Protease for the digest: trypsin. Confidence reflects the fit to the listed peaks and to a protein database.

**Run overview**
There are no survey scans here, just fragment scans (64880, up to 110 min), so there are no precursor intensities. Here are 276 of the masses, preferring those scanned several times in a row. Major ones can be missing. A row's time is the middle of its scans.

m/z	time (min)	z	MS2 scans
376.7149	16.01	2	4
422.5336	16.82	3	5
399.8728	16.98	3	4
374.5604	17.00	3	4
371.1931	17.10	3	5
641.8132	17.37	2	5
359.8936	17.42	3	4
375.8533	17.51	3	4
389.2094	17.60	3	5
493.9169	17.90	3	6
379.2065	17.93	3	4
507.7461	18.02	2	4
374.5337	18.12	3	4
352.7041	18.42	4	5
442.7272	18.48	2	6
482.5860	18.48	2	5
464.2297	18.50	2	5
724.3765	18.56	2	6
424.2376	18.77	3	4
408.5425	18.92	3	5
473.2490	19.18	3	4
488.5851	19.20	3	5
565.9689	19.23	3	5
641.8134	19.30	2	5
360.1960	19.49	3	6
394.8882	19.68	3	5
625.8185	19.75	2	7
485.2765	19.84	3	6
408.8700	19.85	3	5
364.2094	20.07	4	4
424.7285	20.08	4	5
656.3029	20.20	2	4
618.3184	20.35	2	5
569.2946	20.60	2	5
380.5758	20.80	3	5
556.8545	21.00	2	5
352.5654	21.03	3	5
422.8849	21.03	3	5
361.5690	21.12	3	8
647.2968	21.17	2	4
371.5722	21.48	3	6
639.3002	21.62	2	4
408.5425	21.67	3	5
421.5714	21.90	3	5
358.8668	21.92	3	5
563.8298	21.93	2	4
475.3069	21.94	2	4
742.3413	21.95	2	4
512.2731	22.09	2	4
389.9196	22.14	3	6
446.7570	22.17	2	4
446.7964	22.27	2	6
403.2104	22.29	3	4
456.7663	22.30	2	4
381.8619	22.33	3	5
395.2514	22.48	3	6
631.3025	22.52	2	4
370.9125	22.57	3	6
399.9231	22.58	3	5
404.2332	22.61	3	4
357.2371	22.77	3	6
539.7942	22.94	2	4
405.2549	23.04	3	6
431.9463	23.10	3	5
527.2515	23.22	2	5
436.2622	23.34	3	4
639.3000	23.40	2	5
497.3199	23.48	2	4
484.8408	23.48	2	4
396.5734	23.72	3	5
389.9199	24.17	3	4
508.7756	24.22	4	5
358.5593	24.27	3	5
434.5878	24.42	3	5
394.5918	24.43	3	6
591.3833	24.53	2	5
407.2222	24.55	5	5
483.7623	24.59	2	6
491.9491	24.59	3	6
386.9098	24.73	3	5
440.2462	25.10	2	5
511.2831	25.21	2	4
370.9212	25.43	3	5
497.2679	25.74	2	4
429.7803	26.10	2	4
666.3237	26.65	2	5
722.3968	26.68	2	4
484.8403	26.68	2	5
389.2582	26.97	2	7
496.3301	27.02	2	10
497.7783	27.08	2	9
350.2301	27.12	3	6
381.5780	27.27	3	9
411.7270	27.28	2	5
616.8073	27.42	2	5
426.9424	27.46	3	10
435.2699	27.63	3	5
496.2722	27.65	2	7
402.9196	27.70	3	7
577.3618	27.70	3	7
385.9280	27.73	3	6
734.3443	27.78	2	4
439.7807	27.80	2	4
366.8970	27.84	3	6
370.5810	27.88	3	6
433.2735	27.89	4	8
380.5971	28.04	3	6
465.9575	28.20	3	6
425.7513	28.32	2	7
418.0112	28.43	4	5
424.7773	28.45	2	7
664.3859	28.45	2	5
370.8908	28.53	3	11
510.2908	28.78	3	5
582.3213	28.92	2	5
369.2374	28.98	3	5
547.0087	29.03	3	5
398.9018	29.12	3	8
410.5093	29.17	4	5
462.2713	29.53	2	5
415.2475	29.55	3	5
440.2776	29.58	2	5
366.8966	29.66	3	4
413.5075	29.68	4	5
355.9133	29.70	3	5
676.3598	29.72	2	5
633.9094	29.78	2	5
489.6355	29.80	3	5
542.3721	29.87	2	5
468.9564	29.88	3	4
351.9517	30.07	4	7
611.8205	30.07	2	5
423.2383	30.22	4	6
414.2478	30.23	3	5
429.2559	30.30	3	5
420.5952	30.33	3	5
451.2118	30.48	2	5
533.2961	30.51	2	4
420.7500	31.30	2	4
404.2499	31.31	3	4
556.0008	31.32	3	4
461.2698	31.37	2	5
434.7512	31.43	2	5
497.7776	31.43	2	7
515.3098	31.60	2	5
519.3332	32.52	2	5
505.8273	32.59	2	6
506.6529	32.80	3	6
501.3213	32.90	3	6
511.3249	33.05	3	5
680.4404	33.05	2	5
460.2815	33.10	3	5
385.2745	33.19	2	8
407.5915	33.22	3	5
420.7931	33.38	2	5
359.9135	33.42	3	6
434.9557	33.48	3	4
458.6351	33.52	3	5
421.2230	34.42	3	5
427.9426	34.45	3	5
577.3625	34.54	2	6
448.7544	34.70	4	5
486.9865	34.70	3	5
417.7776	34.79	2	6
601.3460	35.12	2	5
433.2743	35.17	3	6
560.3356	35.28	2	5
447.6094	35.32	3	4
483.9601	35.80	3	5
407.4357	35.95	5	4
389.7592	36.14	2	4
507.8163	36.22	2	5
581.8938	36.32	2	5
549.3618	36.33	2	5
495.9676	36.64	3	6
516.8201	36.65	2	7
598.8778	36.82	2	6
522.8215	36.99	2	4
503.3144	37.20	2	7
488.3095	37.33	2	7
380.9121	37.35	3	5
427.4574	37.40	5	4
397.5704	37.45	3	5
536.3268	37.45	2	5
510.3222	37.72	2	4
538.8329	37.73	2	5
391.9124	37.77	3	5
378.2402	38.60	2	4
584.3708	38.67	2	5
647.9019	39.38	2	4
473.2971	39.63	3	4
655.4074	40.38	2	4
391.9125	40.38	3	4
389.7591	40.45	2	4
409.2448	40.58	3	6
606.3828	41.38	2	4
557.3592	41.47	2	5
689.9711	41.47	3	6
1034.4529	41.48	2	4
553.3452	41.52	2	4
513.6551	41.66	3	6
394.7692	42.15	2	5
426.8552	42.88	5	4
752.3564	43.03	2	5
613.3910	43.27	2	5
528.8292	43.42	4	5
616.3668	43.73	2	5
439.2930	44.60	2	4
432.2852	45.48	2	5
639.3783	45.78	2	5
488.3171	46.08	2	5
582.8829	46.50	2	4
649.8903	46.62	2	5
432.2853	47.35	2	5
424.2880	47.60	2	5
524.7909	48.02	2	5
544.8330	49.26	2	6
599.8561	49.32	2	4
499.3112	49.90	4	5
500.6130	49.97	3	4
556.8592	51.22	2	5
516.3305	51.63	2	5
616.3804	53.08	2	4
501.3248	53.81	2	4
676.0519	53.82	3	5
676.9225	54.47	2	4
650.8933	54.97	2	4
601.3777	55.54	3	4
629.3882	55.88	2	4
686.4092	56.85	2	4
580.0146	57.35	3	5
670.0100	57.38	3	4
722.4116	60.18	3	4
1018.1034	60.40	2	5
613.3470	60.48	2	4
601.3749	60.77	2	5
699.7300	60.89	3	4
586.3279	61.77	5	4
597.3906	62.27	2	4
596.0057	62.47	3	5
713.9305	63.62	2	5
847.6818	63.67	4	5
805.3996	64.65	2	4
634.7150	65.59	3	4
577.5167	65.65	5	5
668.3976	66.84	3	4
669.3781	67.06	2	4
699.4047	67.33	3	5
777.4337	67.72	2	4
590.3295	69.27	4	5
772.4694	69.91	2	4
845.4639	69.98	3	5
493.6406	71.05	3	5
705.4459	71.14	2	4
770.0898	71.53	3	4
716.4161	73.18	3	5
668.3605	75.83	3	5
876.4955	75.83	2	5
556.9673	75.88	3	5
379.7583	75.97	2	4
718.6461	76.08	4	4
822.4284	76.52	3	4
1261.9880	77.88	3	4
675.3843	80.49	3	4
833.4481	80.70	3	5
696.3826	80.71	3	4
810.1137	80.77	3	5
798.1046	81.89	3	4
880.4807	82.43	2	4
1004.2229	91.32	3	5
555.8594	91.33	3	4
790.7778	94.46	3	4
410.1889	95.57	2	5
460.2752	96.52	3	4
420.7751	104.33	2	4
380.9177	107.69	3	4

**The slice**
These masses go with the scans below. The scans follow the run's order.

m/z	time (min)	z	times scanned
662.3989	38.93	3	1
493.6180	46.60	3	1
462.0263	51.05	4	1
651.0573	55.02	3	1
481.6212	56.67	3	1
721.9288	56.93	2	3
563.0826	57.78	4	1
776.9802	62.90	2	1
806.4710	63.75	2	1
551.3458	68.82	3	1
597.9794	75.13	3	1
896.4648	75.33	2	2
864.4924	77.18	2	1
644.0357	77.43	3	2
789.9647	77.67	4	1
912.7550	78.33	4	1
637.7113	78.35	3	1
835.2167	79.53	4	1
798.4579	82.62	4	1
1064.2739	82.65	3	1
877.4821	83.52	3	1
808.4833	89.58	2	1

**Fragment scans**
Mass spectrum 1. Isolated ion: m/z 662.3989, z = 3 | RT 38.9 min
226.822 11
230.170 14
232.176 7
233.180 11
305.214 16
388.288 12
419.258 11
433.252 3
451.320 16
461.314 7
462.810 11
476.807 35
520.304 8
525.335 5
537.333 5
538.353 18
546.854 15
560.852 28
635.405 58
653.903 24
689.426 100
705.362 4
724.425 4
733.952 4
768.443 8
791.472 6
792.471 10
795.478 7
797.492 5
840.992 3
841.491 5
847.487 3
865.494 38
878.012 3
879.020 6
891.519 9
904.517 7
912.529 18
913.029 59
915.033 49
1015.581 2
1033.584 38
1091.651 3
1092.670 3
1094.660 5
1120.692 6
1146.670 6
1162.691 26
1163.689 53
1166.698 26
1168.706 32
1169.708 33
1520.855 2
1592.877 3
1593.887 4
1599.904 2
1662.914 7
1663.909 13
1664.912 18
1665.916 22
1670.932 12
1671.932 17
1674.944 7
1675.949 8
Fragment assignments: 451.320 y1 | 538.353 y2 | 768.443 y4 | 865.494 y5 | 433.252 y5^2 | 1033.584 y7 | 419.258 b1 | 520.304 b2 | 476.807 b3^2 | 525.335 b4^2 | 1120.692 b5 | 560.852 b5^2 | 724.425 b8^2 | 847.487 y5-H2O | 1015.581 y7-H2O | 305.214 tag ion
First choice: (tmtpro)-NTK(tmtpro)PAPTESK(tmtpro) [confident]

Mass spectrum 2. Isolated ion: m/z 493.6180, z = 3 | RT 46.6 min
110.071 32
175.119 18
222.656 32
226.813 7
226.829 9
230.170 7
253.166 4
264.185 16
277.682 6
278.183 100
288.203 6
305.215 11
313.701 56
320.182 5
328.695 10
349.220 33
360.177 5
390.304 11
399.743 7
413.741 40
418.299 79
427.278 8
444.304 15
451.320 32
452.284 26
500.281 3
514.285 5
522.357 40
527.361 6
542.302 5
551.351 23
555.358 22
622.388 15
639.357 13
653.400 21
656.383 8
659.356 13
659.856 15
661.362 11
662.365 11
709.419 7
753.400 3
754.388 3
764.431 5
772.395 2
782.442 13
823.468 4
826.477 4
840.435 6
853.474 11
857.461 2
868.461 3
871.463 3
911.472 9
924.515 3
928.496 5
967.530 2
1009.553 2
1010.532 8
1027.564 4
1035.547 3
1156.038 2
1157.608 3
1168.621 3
Fragment assignments: 175.119 y1 | 444.304 y3 | 222.656 y3^2 | 656.383 y5 | 328.695 y5^2 | 857.461 y7 | 928.496 y8 | 1027.564 y9 | 514.285 y9^2 | 452.284 b1 | 551.351 b2 | 622.388 b3 | 709.419 b4 | 823.468 b5 | 1035.547 b7 | 427.278 y3-NH3 | 542.302 y4-NH3 | 639.357 y5-NH3 | 320.182 y5-NH3^2 | 753.400 y6-NH3 | 840.435 y7-NH3 | 911.472 y8-NH3 | 1009.553 y9-H2O | 1010.532 y9-NH3 | 305.215 tag ion
First choice: (tmtpro)-FVASNPDIRR [confident]
Probable second peptide in the scan: (tmtpro)-IHAAEMAK(tmtpro), 3+, precursor 493.63. Ions: 451.320 y1 | 522.357 y2 | 555.358 b2 | 653.400 y3 | 782.442 y4 | 826.477 b5 | 853.474 y5 | 924.515 y6

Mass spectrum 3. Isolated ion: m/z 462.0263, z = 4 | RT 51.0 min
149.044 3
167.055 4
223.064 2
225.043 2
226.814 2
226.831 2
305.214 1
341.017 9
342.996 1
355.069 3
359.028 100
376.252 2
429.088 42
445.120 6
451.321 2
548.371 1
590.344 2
Fragment assignments: 451.321 y1 | 376.252 b1 | 590.344 b3 | 305.214 tag ion
First choice: (tmtpro)-AVDLVAQQHQK(tmtpro) [probable]

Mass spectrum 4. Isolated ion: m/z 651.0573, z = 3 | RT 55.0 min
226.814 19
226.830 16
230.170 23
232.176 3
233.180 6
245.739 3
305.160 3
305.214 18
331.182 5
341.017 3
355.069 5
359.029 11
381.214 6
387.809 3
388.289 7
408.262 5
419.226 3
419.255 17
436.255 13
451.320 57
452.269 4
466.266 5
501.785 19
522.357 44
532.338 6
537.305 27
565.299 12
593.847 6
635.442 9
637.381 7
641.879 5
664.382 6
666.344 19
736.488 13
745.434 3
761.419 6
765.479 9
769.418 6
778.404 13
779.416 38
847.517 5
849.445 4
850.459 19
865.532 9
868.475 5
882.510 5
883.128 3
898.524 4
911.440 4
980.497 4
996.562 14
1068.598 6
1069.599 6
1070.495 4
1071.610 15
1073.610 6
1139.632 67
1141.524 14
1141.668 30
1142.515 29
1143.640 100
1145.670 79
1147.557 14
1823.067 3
Fragment assignments: 451.320 y1 | 765.479 y4 | 761.419 b5 | 381.214 b5^2 | 466.266 b7^2 | 501.785 b8^2 | 1073.610 b9 | 537.305 b9^2 | 593.847 b10^2 | 305.214 tag ion
First choice: (tmtpro)-RGGADGIAAINTVK(tmtpro) [probable]

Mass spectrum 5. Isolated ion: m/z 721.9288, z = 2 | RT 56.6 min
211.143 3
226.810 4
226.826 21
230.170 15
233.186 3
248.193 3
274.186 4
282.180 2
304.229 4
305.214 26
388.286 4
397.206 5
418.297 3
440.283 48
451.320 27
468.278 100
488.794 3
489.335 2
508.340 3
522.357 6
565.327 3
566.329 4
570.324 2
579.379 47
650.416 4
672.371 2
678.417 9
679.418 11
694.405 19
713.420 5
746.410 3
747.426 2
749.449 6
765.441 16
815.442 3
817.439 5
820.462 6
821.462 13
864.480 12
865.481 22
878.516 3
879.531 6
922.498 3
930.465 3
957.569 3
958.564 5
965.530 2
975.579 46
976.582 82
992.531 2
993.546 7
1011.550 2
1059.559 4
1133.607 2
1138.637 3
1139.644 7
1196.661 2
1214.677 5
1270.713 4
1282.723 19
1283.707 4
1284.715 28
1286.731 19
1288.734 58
Fragment assignments: 451.320 y1 | 522.357 y2 | 579.379 y3 | 694.405 y4 | 765.441 y5 | 878.516 y6 | 975.579 y7 | 468.278 b1 | 565.327 b2 | 678.417 b3 | 749.449 b4 | 864.480 b5 | 992.531 b7 | 747.426 y5-H2O | 957.569 y7-H2O | 440.283 a1 | 650.416 a3 | 713.420 prec-NH3^2 | 211.143 int PL | 282.180 int PLA | 397.206 int PLAD | 305.214 tag ion
First choice: (tmtpro)-YPLADGAK(tmtpro) [confident]

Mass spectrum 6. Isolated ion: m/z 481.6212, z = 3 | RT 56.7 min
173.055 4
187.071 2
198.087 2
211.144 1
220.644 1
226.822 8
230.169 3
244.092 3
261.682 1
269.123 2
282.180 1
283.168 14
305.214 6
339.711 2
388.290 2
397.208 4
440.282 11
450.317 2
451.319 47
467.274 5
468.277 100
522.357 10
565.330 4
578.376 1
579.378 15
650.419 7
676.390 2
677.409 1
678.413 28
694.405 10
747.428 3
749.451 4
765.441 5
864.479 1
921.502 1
The same neutral mass as scan 5, in a different charge state and at about the same time. Recurring here: that scan's b3, b4, b5, y1, y2, y3, y4 and y5.
Fragment assignments: 451.319 y1 | 522.357 y2 | 261.682 y2^2 | 579.378 y3 | 694.405 y4 | 765.441 y5 | 468.277 b1 | 565.330 b2 | 678.413 b3 | 749.451 b4 | 864.479 b5 | 921.502 b6 | 676.390 y4-H2O | 747.428 y5-H2O | 440.282 a1 | 650.419 a3 | 173.055 int DG | 187.071 int AD | 211.144 int PL | 244.092 int ADG | 282.180 int PLA | 397.208 int PLAD | 305.214 tag ion
First choice: (tmtpro)-YPLADGAK(tmtpro) [confident]

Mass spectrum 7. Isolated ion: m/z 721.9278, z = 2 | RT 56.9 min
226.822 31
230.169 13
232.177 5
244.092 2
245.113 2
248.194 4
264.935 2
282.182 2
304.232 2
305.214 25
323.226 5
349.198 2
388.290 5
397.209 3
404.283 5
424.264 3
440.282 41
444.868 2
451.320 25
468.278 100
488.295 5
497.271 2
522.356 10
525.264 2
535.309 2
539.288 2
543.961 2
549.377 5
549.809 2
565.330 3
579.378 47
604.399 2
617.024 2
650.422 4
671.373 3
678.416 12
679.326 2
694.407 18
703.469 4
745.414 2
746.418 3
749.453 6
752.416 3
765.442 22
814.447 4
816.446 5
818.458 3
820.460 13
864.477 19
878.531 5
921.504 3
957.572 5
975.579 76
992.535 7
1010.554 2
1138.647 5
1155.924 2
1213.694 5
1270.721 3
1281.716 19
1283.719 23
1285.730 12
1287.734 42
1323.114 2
The same neutral mass as scan 6, at another charge and at about the same time. The peaks in common include that scan's b4, b5, b6, y1, y2, y3, y4 and y5.
Fragment assignments: 451.320 y1 | 522.356 y2 | 579.378 y3 | 694.407 y4 | 765.442 y5 | 878.531 y6 | 975.579 y7 | 488.295 y7^2 | 468.278 b1 | 565.330 b2 | 678.416 b3 | 749.453 b4 | 864.477 b5 | 921.504 b6 | 992.535 b7 | 957.572 y7-H2O | 440.282 a1 | 650.422 a3 | 244.092 int ADG | 282.182 int PLA | 397.209 int PLAD | 525.264 int PLADGA | 305.214 tag ion
First choice: (tmtpro)-YPLADGAK(tmtpro) [confident]

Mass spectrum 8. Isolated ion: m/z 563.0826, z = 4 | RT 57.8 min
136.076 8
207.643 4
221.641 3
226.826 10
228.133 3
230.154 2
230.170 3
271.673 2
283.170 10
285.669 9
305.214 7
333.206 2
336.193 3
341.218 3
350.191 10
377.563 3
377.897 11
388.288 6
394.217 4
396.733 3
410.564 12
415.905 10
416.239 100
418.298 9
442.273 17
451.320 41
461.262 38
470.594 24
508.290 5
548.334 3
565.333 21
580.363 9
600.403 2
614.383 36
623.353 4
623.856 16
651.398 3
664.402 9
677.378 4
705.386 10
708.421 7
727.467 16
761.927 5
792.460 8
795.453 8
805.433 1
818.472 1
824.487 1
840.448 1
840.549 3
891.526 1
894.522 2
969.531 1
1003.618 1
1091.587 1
Fragment assignments: 451.320 y1 | 614.383 y2 | 727.467 y3 | 840.549 y4 | 1003.618 y5 | 442.273 b1 | 221.641 b1^2 | 285.669 b2^2 | 350.191 b3^2 | 377.897 b4^3 | 623.856 b5^2 | 416.239 b5^3 | 705.386 b6^2 | 470.594 b6^3 | 761.927 b7^2 | 508.290 b7^3 | 818.472 b8^2 | 548.334 int K(tmtpro)D | 677.378 int EK(tmtpro)D | 805.433 int QEK(tmtpro)D | 824.487 int K(tmtpro)DYL | 136.076 imm(Y) | 305.214 tag ion
First choice: (tmtpro)-HQEK(tmtpro)DYLLYK(tmtpro) [confident]

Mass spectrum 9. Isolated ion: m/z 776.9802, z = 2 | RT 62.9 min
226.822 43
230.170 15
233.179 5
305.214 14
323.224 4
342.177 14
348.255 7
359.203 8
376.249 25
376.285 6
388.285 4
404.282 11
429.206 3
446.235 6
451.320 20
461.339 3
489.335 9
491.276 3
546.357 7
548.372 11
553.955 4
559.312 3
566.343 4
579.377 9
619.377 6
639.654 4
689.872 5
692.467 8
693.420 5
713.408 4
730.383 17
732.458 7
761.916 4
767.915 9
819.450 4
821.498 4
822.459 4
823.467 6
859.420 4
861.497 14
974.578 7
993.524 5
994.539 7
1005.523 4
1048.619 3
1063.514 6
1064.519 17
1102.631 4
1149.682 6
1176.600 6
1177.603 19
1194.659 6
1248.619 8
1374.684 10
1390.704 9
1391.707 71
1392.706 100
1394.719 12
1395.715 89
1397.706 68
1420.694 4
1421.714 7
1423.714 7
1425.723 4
Fragment assignments: 451.320 y1 | 579.377 y2 | 692.467 y3 | 821.498 y4 | 1048.619 y6 | 1149.682 y7 | 404.282 b1 | 619.377 b3 | 732.458 b4 | 861.497 b5 | 974.578 b6 | 1102.631 b7 | 566.343 y7-H2O^2 | 376.285 a1 | 305.214 tag ion
First choice: (tmtpro)-VTNLEIQK(tmtpro) [probable]
Probable second peptide in the scan: (tmtpro)-ALGFEGNLSPSR, 2+, precursor 776.43. Ions: 359.203 y3 | 446.235 y4 | 489.335 b2 | 546.357 b3 | 693.420 b4 | 730.383 y7 | 859.420 y8 | 1063.514 y10 | 1176.600 y11

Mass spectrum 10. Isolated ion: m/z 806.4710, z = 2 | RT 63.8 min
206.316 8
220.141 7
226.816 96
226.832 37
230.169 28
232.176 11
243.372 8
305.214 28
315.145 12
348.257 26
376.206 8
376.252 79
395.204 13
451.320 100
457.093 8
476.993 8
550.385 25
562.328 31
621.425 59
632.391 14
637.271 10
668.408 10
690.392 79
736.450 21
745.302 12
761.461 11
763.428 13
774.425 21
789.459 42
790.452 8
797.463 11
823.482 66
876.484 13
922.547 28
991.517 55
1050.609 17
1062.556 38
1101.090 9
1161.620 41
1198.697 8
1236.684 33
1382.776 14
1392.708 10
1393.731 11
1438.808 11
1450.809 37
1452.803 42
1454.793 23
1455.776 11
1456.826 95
Fragment assignments: 451.320 y1 | 550.385 y2 | 621.425 y3 | 736.450 y4 | 823.482 y5 | 922.547 y6 | 1050.609 y7 | 1236.684 y8 | 376.252 b1 | 562.328 b2 | 690.392 b3 | 789.459 b4 | 876.484 b5 | 991.517 b6 | 1062.556 b7 | 1161.620 b8 | 348.257 a1 | 761.461 a4 | 797.463 prec-H2O^2 | 315.145 int WQ | 305.214 tag ion
First choice: (tmtpro)-AWQVSDAVK(tmtpro) [confident]

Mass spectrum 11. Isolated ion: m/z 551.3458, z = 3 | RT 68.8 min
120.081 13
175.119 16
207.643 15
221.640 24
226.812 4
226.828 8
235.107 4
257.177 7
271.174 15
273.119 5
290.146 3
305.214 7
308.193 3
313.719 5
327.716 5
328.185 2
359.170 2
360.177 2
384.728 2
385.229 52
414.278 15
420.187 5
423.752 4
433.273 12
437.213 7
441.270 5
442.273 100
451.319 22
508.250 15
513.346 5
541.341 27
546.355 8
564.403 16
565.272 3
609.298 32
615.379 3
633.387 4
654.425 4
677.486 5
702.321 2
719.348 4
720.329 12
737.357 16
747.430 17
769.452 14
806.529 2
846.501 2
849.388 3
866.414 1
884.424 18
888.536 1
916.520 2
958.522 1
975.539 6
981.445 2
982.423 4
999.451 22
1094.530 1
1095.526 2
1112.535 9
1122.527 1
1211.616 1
Fragment assignments: 451.319 y1 | 564.403 y2 | 677.486 y3 | 806.529 y4 | 433.273 b1 | 546.355 b2 | 633.387 b3 | 747.430 b4 | 846.501 b5 | 975.539 b6 | 615.379 b3-H2O | 958.522 b6-NH3 | 305.214 tag ion
First choice: (tmtpro)-QISNVEILK(tmtpro) [confident]

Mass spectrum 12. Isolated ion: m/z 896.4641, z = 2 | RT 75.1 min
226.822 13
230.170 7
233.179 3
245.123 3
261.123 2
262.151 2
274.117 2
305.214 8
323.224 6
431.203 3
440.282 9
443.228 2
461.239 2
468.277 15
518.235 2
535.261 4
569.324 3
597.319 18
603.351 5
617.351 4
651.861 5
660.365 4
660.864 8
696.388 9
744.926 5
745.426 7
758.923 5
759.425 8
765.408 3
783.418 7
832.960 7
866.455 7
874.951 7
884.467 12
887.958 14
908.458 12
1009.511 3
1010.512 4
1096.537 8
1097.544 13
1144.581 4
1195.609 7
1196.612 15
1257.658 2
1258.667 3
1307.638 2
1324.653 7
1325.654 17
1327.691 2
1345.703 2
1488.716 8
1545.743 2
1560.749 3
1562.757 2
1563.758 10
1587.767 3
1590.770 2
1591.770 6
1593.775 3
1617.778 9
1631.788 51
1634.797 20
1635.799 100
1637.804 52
Fragment assignments: 262.151 y2 | 535.261 y4 | 908.458 y7 | 1009.511 y8 | 1096.537 y9 | 1195.609 y10 | 1324.653 y11 | 468.277 b1 | 597.319 b2 | 696.388 b3 | 783.418 b4 | 884.467 b5 | 1144.581 b7 | 1257.658 b8 | 245.123 y2-NH3 | 431.203 y3-NH3 | 518.235 y4-NH3 | 765.408 b4-H2O | 866.455 b5-H2O | 440.282 a1 | 569.324 a2 | 887.958 prec-NH3^2 | 461.239 int PYLS | 305.214 tag ion | 1258.667 b8 iso1
First choice: (tmtpro)-YEVSTPYLSWSR [confident]

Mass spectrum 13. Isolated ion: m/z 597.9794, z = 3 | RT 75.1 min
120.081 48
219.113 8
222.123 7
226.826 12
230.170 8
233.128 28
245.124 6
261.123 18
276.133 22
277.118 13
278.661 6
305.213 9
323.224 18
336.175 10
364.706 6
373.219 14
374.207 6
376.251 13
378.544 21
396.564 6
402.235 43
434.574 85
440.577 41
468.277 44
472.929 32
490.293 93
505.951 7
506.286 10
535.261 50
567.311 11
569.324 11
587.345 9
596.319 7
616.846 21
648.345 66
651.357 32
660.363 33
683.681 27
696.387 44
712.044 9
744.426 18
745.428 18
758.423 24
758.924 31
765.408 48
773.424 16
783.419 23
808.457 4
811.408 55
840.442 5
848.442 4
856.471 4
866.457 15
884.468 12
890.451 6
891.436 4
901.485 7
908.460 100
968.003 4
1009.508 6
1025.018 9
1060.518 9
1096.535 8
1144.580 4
The same neutral mass as scan 12, at another charge and at about the same time. The peaks in common include that scan's b3, b4, b5, b7, y4, y7, y8 and y9.
Fragment assignments: 535.261 y4 | 648.345 y5 | 811.408 y6 | 908.460 y7 | 1009.508 y8 | 1096.535 y9 | 468.277 b1 | 696.387 b3 | 783.419 b4 | 884.468 b5 | 1144.580 b7 | 245.124 y2-NH3 | 890.451 y7-H2O | 891.436 y7-NH3 | 765.408 b4-H2O | 866.457 b5-H2O | 569.324 a2 | 856.471 a5 | 374.207 int PYL | 305.213 tag ion
First choice: (tmtpro)-YEVSTPYLSWSR [confident]

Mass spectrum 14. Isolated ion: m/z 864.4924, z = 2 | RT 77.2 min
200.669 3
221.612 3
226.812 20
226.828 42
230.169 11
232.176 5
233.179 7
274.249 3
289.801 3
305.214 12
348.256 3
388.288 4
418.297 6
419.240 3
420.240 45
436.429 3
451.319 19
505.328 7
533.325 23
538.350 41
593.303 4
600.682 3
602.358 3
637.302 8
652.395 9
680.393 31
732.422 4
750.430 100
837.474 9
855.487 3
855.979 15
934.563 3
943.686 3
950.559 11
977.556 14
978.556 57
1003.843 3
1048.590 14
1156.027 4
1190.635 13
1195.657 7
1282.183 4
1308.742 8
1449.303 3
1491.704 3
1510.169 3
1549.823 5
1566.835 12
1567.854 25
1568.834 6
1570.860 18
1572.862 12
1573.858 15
Fragment assignments: 451.319 y1 | 538.350 y2 | 750.430 y4 | 977.556 y6 | 1048.590 y7 | 1195.657 y8 | 1308.742 y9 | 420.240 b1 | 533.325 b2 | 680.393 b3 | 978.556 b6 | 1190.635 b8 | 732.422 y4-H2O | 505.328 a2 | 652.395 a3 | 950.559 a6 | 855.487 prec-H2O^2 | 855.979 prec-NH3^2 | 305.214 tag ion
First choice: (tmtpro)-DLFANLPDSK(tmtpro) [confident]

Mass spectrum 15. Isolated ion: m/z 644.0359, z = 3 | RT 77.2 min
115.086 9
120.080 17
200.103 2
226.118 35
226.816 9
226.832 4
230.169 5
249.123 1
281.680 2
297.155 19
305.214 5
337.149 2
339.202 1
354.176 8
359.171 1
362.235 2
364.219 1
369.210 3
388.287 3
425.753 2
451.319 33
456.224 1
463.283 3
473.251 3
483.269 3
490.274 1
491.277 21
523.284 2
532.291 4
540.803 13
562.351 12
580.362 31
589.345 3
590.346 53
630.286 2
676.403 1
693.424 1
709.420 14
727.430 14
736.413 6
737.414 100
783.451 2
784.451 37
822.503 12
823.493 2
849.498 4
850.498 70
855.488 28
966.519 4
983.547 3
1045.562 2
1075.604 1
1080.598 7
Fragment assignments: 451.319 y1 | 580.362 y2 | 727.430 y3 | 364.219 y3^2 | 784.451 y4 | 855.488 y5 | 983.547 y6 | 1080.598 y7 | 540.803 y7^2 | 362.235 b1 | 491.277 b2 | 590.346 b3 | 737.414 b4 | 850.498 b5 | 1075.604 b7 | 281.680 y2-H2O^2 | 709.420 y3-H2O | 966.519 y6-NH3 | 483.269 y6-H2O^2 | 532.291 y7-NH3^2 | 463.283 a2 | 562.351 a3 | 822.503 a5 | 200.103 int QA | 226.118 int PQ | 297.155 int PQA | 339.202 int LPQ | 354.176 int PQAG | 630.286 int PQAGFE | 120.080 imm(F) | 305.214 tag ion
First choice: (tmtpro)-GEVFLPQAGFEK(tmtpro) [confident]

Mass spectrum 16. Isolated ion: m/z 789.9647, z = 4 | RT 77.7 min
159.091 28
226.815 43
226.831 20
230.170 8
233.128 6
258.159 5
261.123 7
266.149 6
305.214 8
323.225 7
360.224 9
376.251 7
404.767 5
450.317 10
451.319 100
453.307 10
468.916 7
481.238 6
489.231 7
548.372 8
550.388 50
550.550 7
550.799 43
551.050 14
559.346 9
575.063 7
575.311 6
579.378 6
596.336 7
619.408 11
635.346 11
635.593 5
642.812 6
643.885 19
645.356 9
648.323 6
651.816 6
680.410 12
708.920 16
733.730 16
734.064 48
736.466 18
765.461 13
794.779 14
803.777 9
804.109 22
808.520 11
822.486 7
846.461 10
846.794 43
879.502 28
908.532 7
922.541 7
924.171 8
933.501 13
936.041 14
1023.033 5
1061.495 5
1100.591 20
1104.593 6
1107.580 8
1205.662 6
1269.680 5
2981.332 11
Fragment assignments: 451.319 y1 | 579.378 y2 | 908.532 y5 | 643.885 y9^2 | 376.251 b1 | 453.307 b3^2 | 559.346 b5^2 | 680.410 b7^2 | 708.920 b8^2 | 765.461 b9^2 | 822.486 b10^2 | 879.502 b11^2 | 936.041 b12^2 | 266.149 int PPA | 305.214 tag ion
First choice: (tmtpro)-APK(tmtpro)PDIEGINNIPPAISIEQK(tmtpro) [confident]

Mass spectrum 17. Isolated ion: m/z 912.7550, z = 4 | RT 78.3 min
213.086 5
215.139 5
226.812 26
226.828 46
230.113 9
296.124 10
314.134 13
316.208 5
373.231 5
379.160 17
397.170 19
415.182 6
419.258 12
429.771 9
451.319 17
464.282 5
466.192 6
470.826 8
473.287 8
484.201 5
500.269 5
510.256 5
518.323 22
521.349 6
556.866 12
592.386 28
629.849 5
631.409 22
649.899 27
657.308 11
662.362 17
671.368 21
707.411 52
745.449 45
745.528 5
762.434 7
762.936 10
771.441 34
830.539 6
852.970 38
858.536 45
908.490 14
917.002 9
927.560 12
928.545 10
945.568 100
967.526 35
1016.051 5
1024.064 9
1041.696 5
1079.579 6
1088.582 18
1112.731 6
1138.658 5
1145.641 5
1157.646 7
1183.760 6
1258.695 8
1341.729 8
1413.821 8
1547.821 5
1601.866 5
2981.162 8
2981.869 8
Fragment assignments: 451.319 y1 | 470.826 y3^2 | 1041.696 y4 | 521.349 y4^2 | 1112.731 y5 | 556.866 y5^2 | 1183.760 y6 | 592.386 y6^2 | 649.899 y7^2 | 1413.821 y8 | 707.411 y8^2 | 771.441 y9^2 | 852.970 y10^2 | 917.002 y11^2 | 967.526 y12^2 | 1024.064 y13^2 | 1088.582 y14^2 | 419.258 b1 | 518.323 b2 | 631.409 b3 | 745.449 b4 | 858.536 b5 | 945.568 b6 | 1157.646 b8 | 1258.695 b9 | 1601.866 b12 | 762.434 y9-H2O^2 | 1079.579 y14-H2O^2 | 927.560 b6-H2O | 928.545 b6-NH3 | 1341.729 b10-H2O | 830.539 a5 | 908.490 prec-NH3^4 | 213.086 int PD | 215.139 int TI | 230.113 int TQ | 296.124 int PDT-H2O | 314.134 int PDT | 415.182 int PDTT | 657.308 int PDTTIE | 762.936 y9-H2O^2 iso1
First choice: (tmtpro)-NVLNLSPDTTIEITQYQN(deam)DAATGK(tmtpro)K(tmtpro) [confident]

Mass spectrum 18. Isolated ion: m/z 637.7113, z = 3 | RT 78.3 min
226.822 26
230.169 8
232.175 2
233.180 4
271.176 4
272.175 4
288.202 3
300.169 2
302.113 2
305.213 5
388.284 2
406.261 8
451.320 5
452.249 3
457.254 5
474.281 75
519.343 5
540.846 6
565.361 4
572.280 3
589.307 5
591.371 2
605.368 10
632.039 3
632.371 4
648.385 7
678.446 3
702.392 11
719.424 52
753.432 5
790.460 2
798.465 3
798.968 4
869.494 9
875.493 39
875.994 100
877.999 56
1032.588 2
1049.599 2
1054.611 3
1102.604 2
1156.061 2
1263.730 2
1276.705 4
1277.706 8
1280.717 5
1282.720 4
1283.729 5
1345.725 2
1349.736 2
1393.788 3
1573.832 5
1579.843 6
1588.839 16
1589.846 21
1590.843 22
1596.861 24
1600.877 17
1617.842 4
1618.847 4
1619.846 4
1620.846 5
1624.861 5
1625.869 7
Fragment assignments: 288.202 y2 | 474.281 y3 | 589.307 y4 | 702.392 y5 | 1263.730 y7 | 632.371 y7^2 | 753.432 y9^2 | 406.261 b1 | 519.343 b2 | 648.385 b3 | 540.846 b4^2 | 605.368 b5^2 | 719.424 b7^2 | 271.176 y2-NH3 | 457.254 y3-NH3 | 572.280 y4-NH3 | 632.039 prec-NH3^3 | 790.460 int K(tmtpro)ELD | 305.213 tag ion
First choice: (tmtpro)-TLEK(tmtpro)ELDWIR [confident]

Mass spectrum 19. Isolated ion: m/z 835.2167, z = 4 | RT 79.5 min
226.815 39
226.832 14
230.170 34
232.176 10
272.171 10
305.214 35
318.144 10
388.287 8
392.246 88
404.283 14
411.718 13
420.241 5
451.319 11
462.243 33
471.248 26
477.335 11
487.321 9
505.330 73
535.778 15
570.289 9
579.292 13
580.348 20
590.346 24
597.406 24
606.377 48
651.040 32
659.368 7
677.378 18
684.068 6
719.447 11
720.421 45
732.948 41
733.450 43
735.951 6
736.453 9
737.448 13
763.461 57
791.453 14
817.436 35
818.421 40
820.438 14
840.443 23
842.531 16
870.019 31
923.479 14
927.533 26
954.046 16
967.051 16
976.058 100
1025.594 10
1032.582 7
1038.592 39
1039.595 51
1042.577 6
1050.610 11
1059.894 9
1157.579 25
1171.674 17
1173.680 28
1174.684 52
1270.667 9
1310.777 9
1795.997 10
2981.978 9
Fragment assignments: 451.319 y1 | 870.019 y10^2 | 580.348 y10^3 | 927.533 y11^2 | 976.058 y12^2 | 651.040 y12^3 | 1025.594 y13^2 | 684.068 y13^3 | 420.241 b1 | 590.346 b3 | 677.378 b4 | 840.443 b5 | 967.051 y12-H2O^2 | 659.368 b4-H2O | 923.479 b6-H2O | 1157.579 b8-H2O | 1270.667 b9-H2O | 392.246 a1 | 305.214 tag ion
First choice: (tmtpro)-DGISYTFSIVPN(deam)ALGK(tmtpro)DDEVRK(tmtpro) [probable]

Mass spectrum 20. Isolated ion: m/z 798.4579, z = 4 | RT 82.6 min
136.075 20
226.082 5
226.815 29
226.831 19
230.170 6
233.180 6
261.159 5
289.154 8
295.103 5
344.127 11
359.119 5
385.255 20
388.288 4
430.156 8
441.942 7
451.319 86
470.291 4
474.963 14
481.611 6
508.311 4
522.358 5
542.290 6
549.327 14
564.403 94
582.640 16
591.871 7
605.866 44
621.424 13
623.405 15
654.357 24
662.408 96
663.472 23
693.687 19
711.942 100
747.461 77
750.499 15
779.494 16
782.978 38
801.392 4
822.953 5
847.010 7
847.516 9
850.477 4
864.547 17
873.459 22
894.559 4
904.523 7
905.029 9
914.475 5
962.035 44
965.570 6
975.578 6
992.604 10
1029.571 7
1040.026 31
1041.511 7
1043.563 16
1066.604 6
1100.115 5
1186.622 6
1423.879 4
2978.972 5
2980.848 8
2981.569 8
Fragment assignments: 451.319 y1 | 564.403 y2 | 663.472 y3 | 750.499 y4 | 864.547 y5 | 992.604 y6 | 470.291 b3^2 | 549.327 b5^2 | 605.866 b6^2 | 662.408 b7^2 | 711.942 b8^2 | 747.461 b9^2 | 782.978 b10^2 | 847.010 b11^2 | 904.523 b12^2 | 962.035 b13^2 | 1043.563 b14^2 | 1100.115 b15^2 | 847.516 y5-NH3 | 975.578 y6-NH3 | 359.119 int QDD | 430.156 int AQDD | 136.075 imm(Y) | 905.029 b12^2 iso1
First choice: (tmtpro)-SK(tmtpro)DASLLVAAQDDYLQNSVLK(tmtpro) [confident]

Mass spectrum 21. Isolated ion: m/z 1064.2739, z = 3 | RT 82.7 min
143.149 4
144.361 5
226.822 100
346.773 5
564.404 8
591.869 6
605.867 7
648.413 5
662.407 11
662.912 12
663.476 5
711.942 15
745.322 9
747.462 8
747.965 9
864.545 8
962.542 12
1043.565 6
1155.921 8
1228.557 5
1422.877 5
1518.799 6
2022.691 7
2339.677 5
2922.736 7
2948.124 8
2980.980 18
Same neutral mass as scan 20, at another charge and at about the same time. Recurring here: scan 20's b6^2, b7^2, b8^2, b9^2, b14^2, y2, y3 and y5.
Fragment assignments: 564.404 y2 | 663.476 y3 | 864.545 y5 | 605.867 b6^2 | 662.407 b7^2 | 1422.877 b8 | 711.942 b8^2 | 747.462 b9^2 | 1043.565 b14^2 | 662.912 b7^2 iso1 | 747.965 b9^2 iso1
First choice: (tmtpro)-SK(tmtpro)DASLLVAAQDDYLQNSVLK(tmtpro) [probable]

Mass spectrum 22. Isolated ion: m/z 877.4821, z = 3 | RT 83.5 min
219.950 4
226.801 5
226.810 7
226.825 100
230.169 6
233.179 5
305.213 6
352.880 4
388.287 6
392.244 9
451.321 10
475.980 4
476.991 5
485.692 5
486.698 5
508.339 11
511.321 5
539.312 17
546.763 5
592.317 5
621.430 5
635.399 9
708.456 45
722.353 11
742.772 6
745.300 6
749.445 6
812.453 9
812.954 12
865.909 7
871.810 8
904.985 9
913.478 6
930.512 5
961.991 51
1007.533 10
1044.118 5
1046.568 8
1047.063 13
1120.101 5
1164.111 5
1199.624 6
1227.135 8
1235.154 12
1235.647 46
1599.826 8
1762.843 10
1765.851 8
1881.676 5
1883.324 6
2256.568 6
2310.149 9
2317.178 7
Fragment assignments: 451.321 y1 | 508.339 y2 | 621.430 y3 | 708.456 y4 | 812.453 y12^2 | 1046.568 y16^2 | 1120.101 y17^2 | 392.244 b1 | 539.312 b2 | 749.445 b4 | 1007.533 b6 | 961.991 b14^2 | 511.321 a2 | 871.810 prec-NH3^3 | 305.213 tag ion | 812.954 y12^2 iso1 | 1047.063 y16^2 iso1
First choice: (tmtpro)-SFPIEELRPFASEN(deam)SLGK(tmtpro) [probable]

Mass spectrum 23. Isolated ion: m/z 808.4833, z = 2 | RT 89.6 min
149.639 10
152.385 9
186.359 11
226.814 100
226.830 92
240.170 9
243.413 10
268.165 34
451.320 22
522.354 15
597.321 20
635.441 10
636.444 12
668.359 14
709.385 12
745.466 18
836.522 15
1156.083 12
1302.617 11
Fragment assignments: nothing assigned
First choice: no reliable match

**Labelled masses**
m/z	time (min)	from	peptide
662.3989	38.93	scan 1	(tmtpro)-NTK(tmtpro)PAPTESK(tmtpro)
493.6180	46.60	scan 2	(tmtpro)-FVASNPDIRR
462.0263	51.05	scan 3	(tmtpro)-AVDLVAQQHQK(tmtpro)
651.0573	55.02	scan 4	(tmtpro)-RGGADGIAAINTVK(tmtpro)
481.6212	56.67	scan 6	(tmtpro)-YPLADGAK(tmtpro)
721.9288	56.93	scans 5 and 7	(tmtpro)-YPLADGAK(tmtpro)
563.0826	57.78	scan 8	(tmtpro)-HQEK(tmtpro)DYLLYK(tmtpro)
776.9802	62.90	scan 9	(tmtpro)-VTNLEIQK(tmtpro)
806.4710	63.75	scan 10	(tmtpro)-AWQVSDAVK(tmtpro)
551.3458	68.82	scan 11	(tmtpro)-QISNVEILK(tmtpro)
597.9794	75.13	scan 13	(tmtpro)-YEVSTPYLSWSR
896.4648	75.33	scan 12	(tmtpro)-YEVSTPYLSWSR
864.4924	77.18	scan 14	(tmtpro)-DLFANLPDSK(tmtpro)
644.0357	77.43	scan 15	(tmtpro)-GEVFLPQAGFEK(tmtpro)
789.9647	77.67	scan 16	(tmtpro)-APK(tmtpro)PDIEGINNIPPAISIEQK(tmtpro)
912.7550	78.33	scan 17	(tmtpro)-NVLNLSPDTTIEITQYQN(deam)DAATGK(tmtpro)K(tmtpro)
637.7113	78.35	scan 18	(tmtpro)-TLEK(tmtpro)ELDWIR
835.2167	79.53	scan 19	(tmtpro)-DGISYTFSIVPN(deam)ALGK(tmtpro)DDEVRK(tmtpro)
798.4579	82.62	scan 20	(tmtpro)-SK(tmtpro)DASLLVAAQDDYLQNSVLK(tmtpro)
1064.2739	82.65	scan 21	(tmtpro)-SK(tmtpro)DASLLVAAQDDYLQNSVLK(tmtpro)
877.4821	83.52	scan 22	(tmtpro)-SFPIEELRPFASEN(deam)SLGK(tmtpro)
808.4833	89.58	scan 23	unlabelled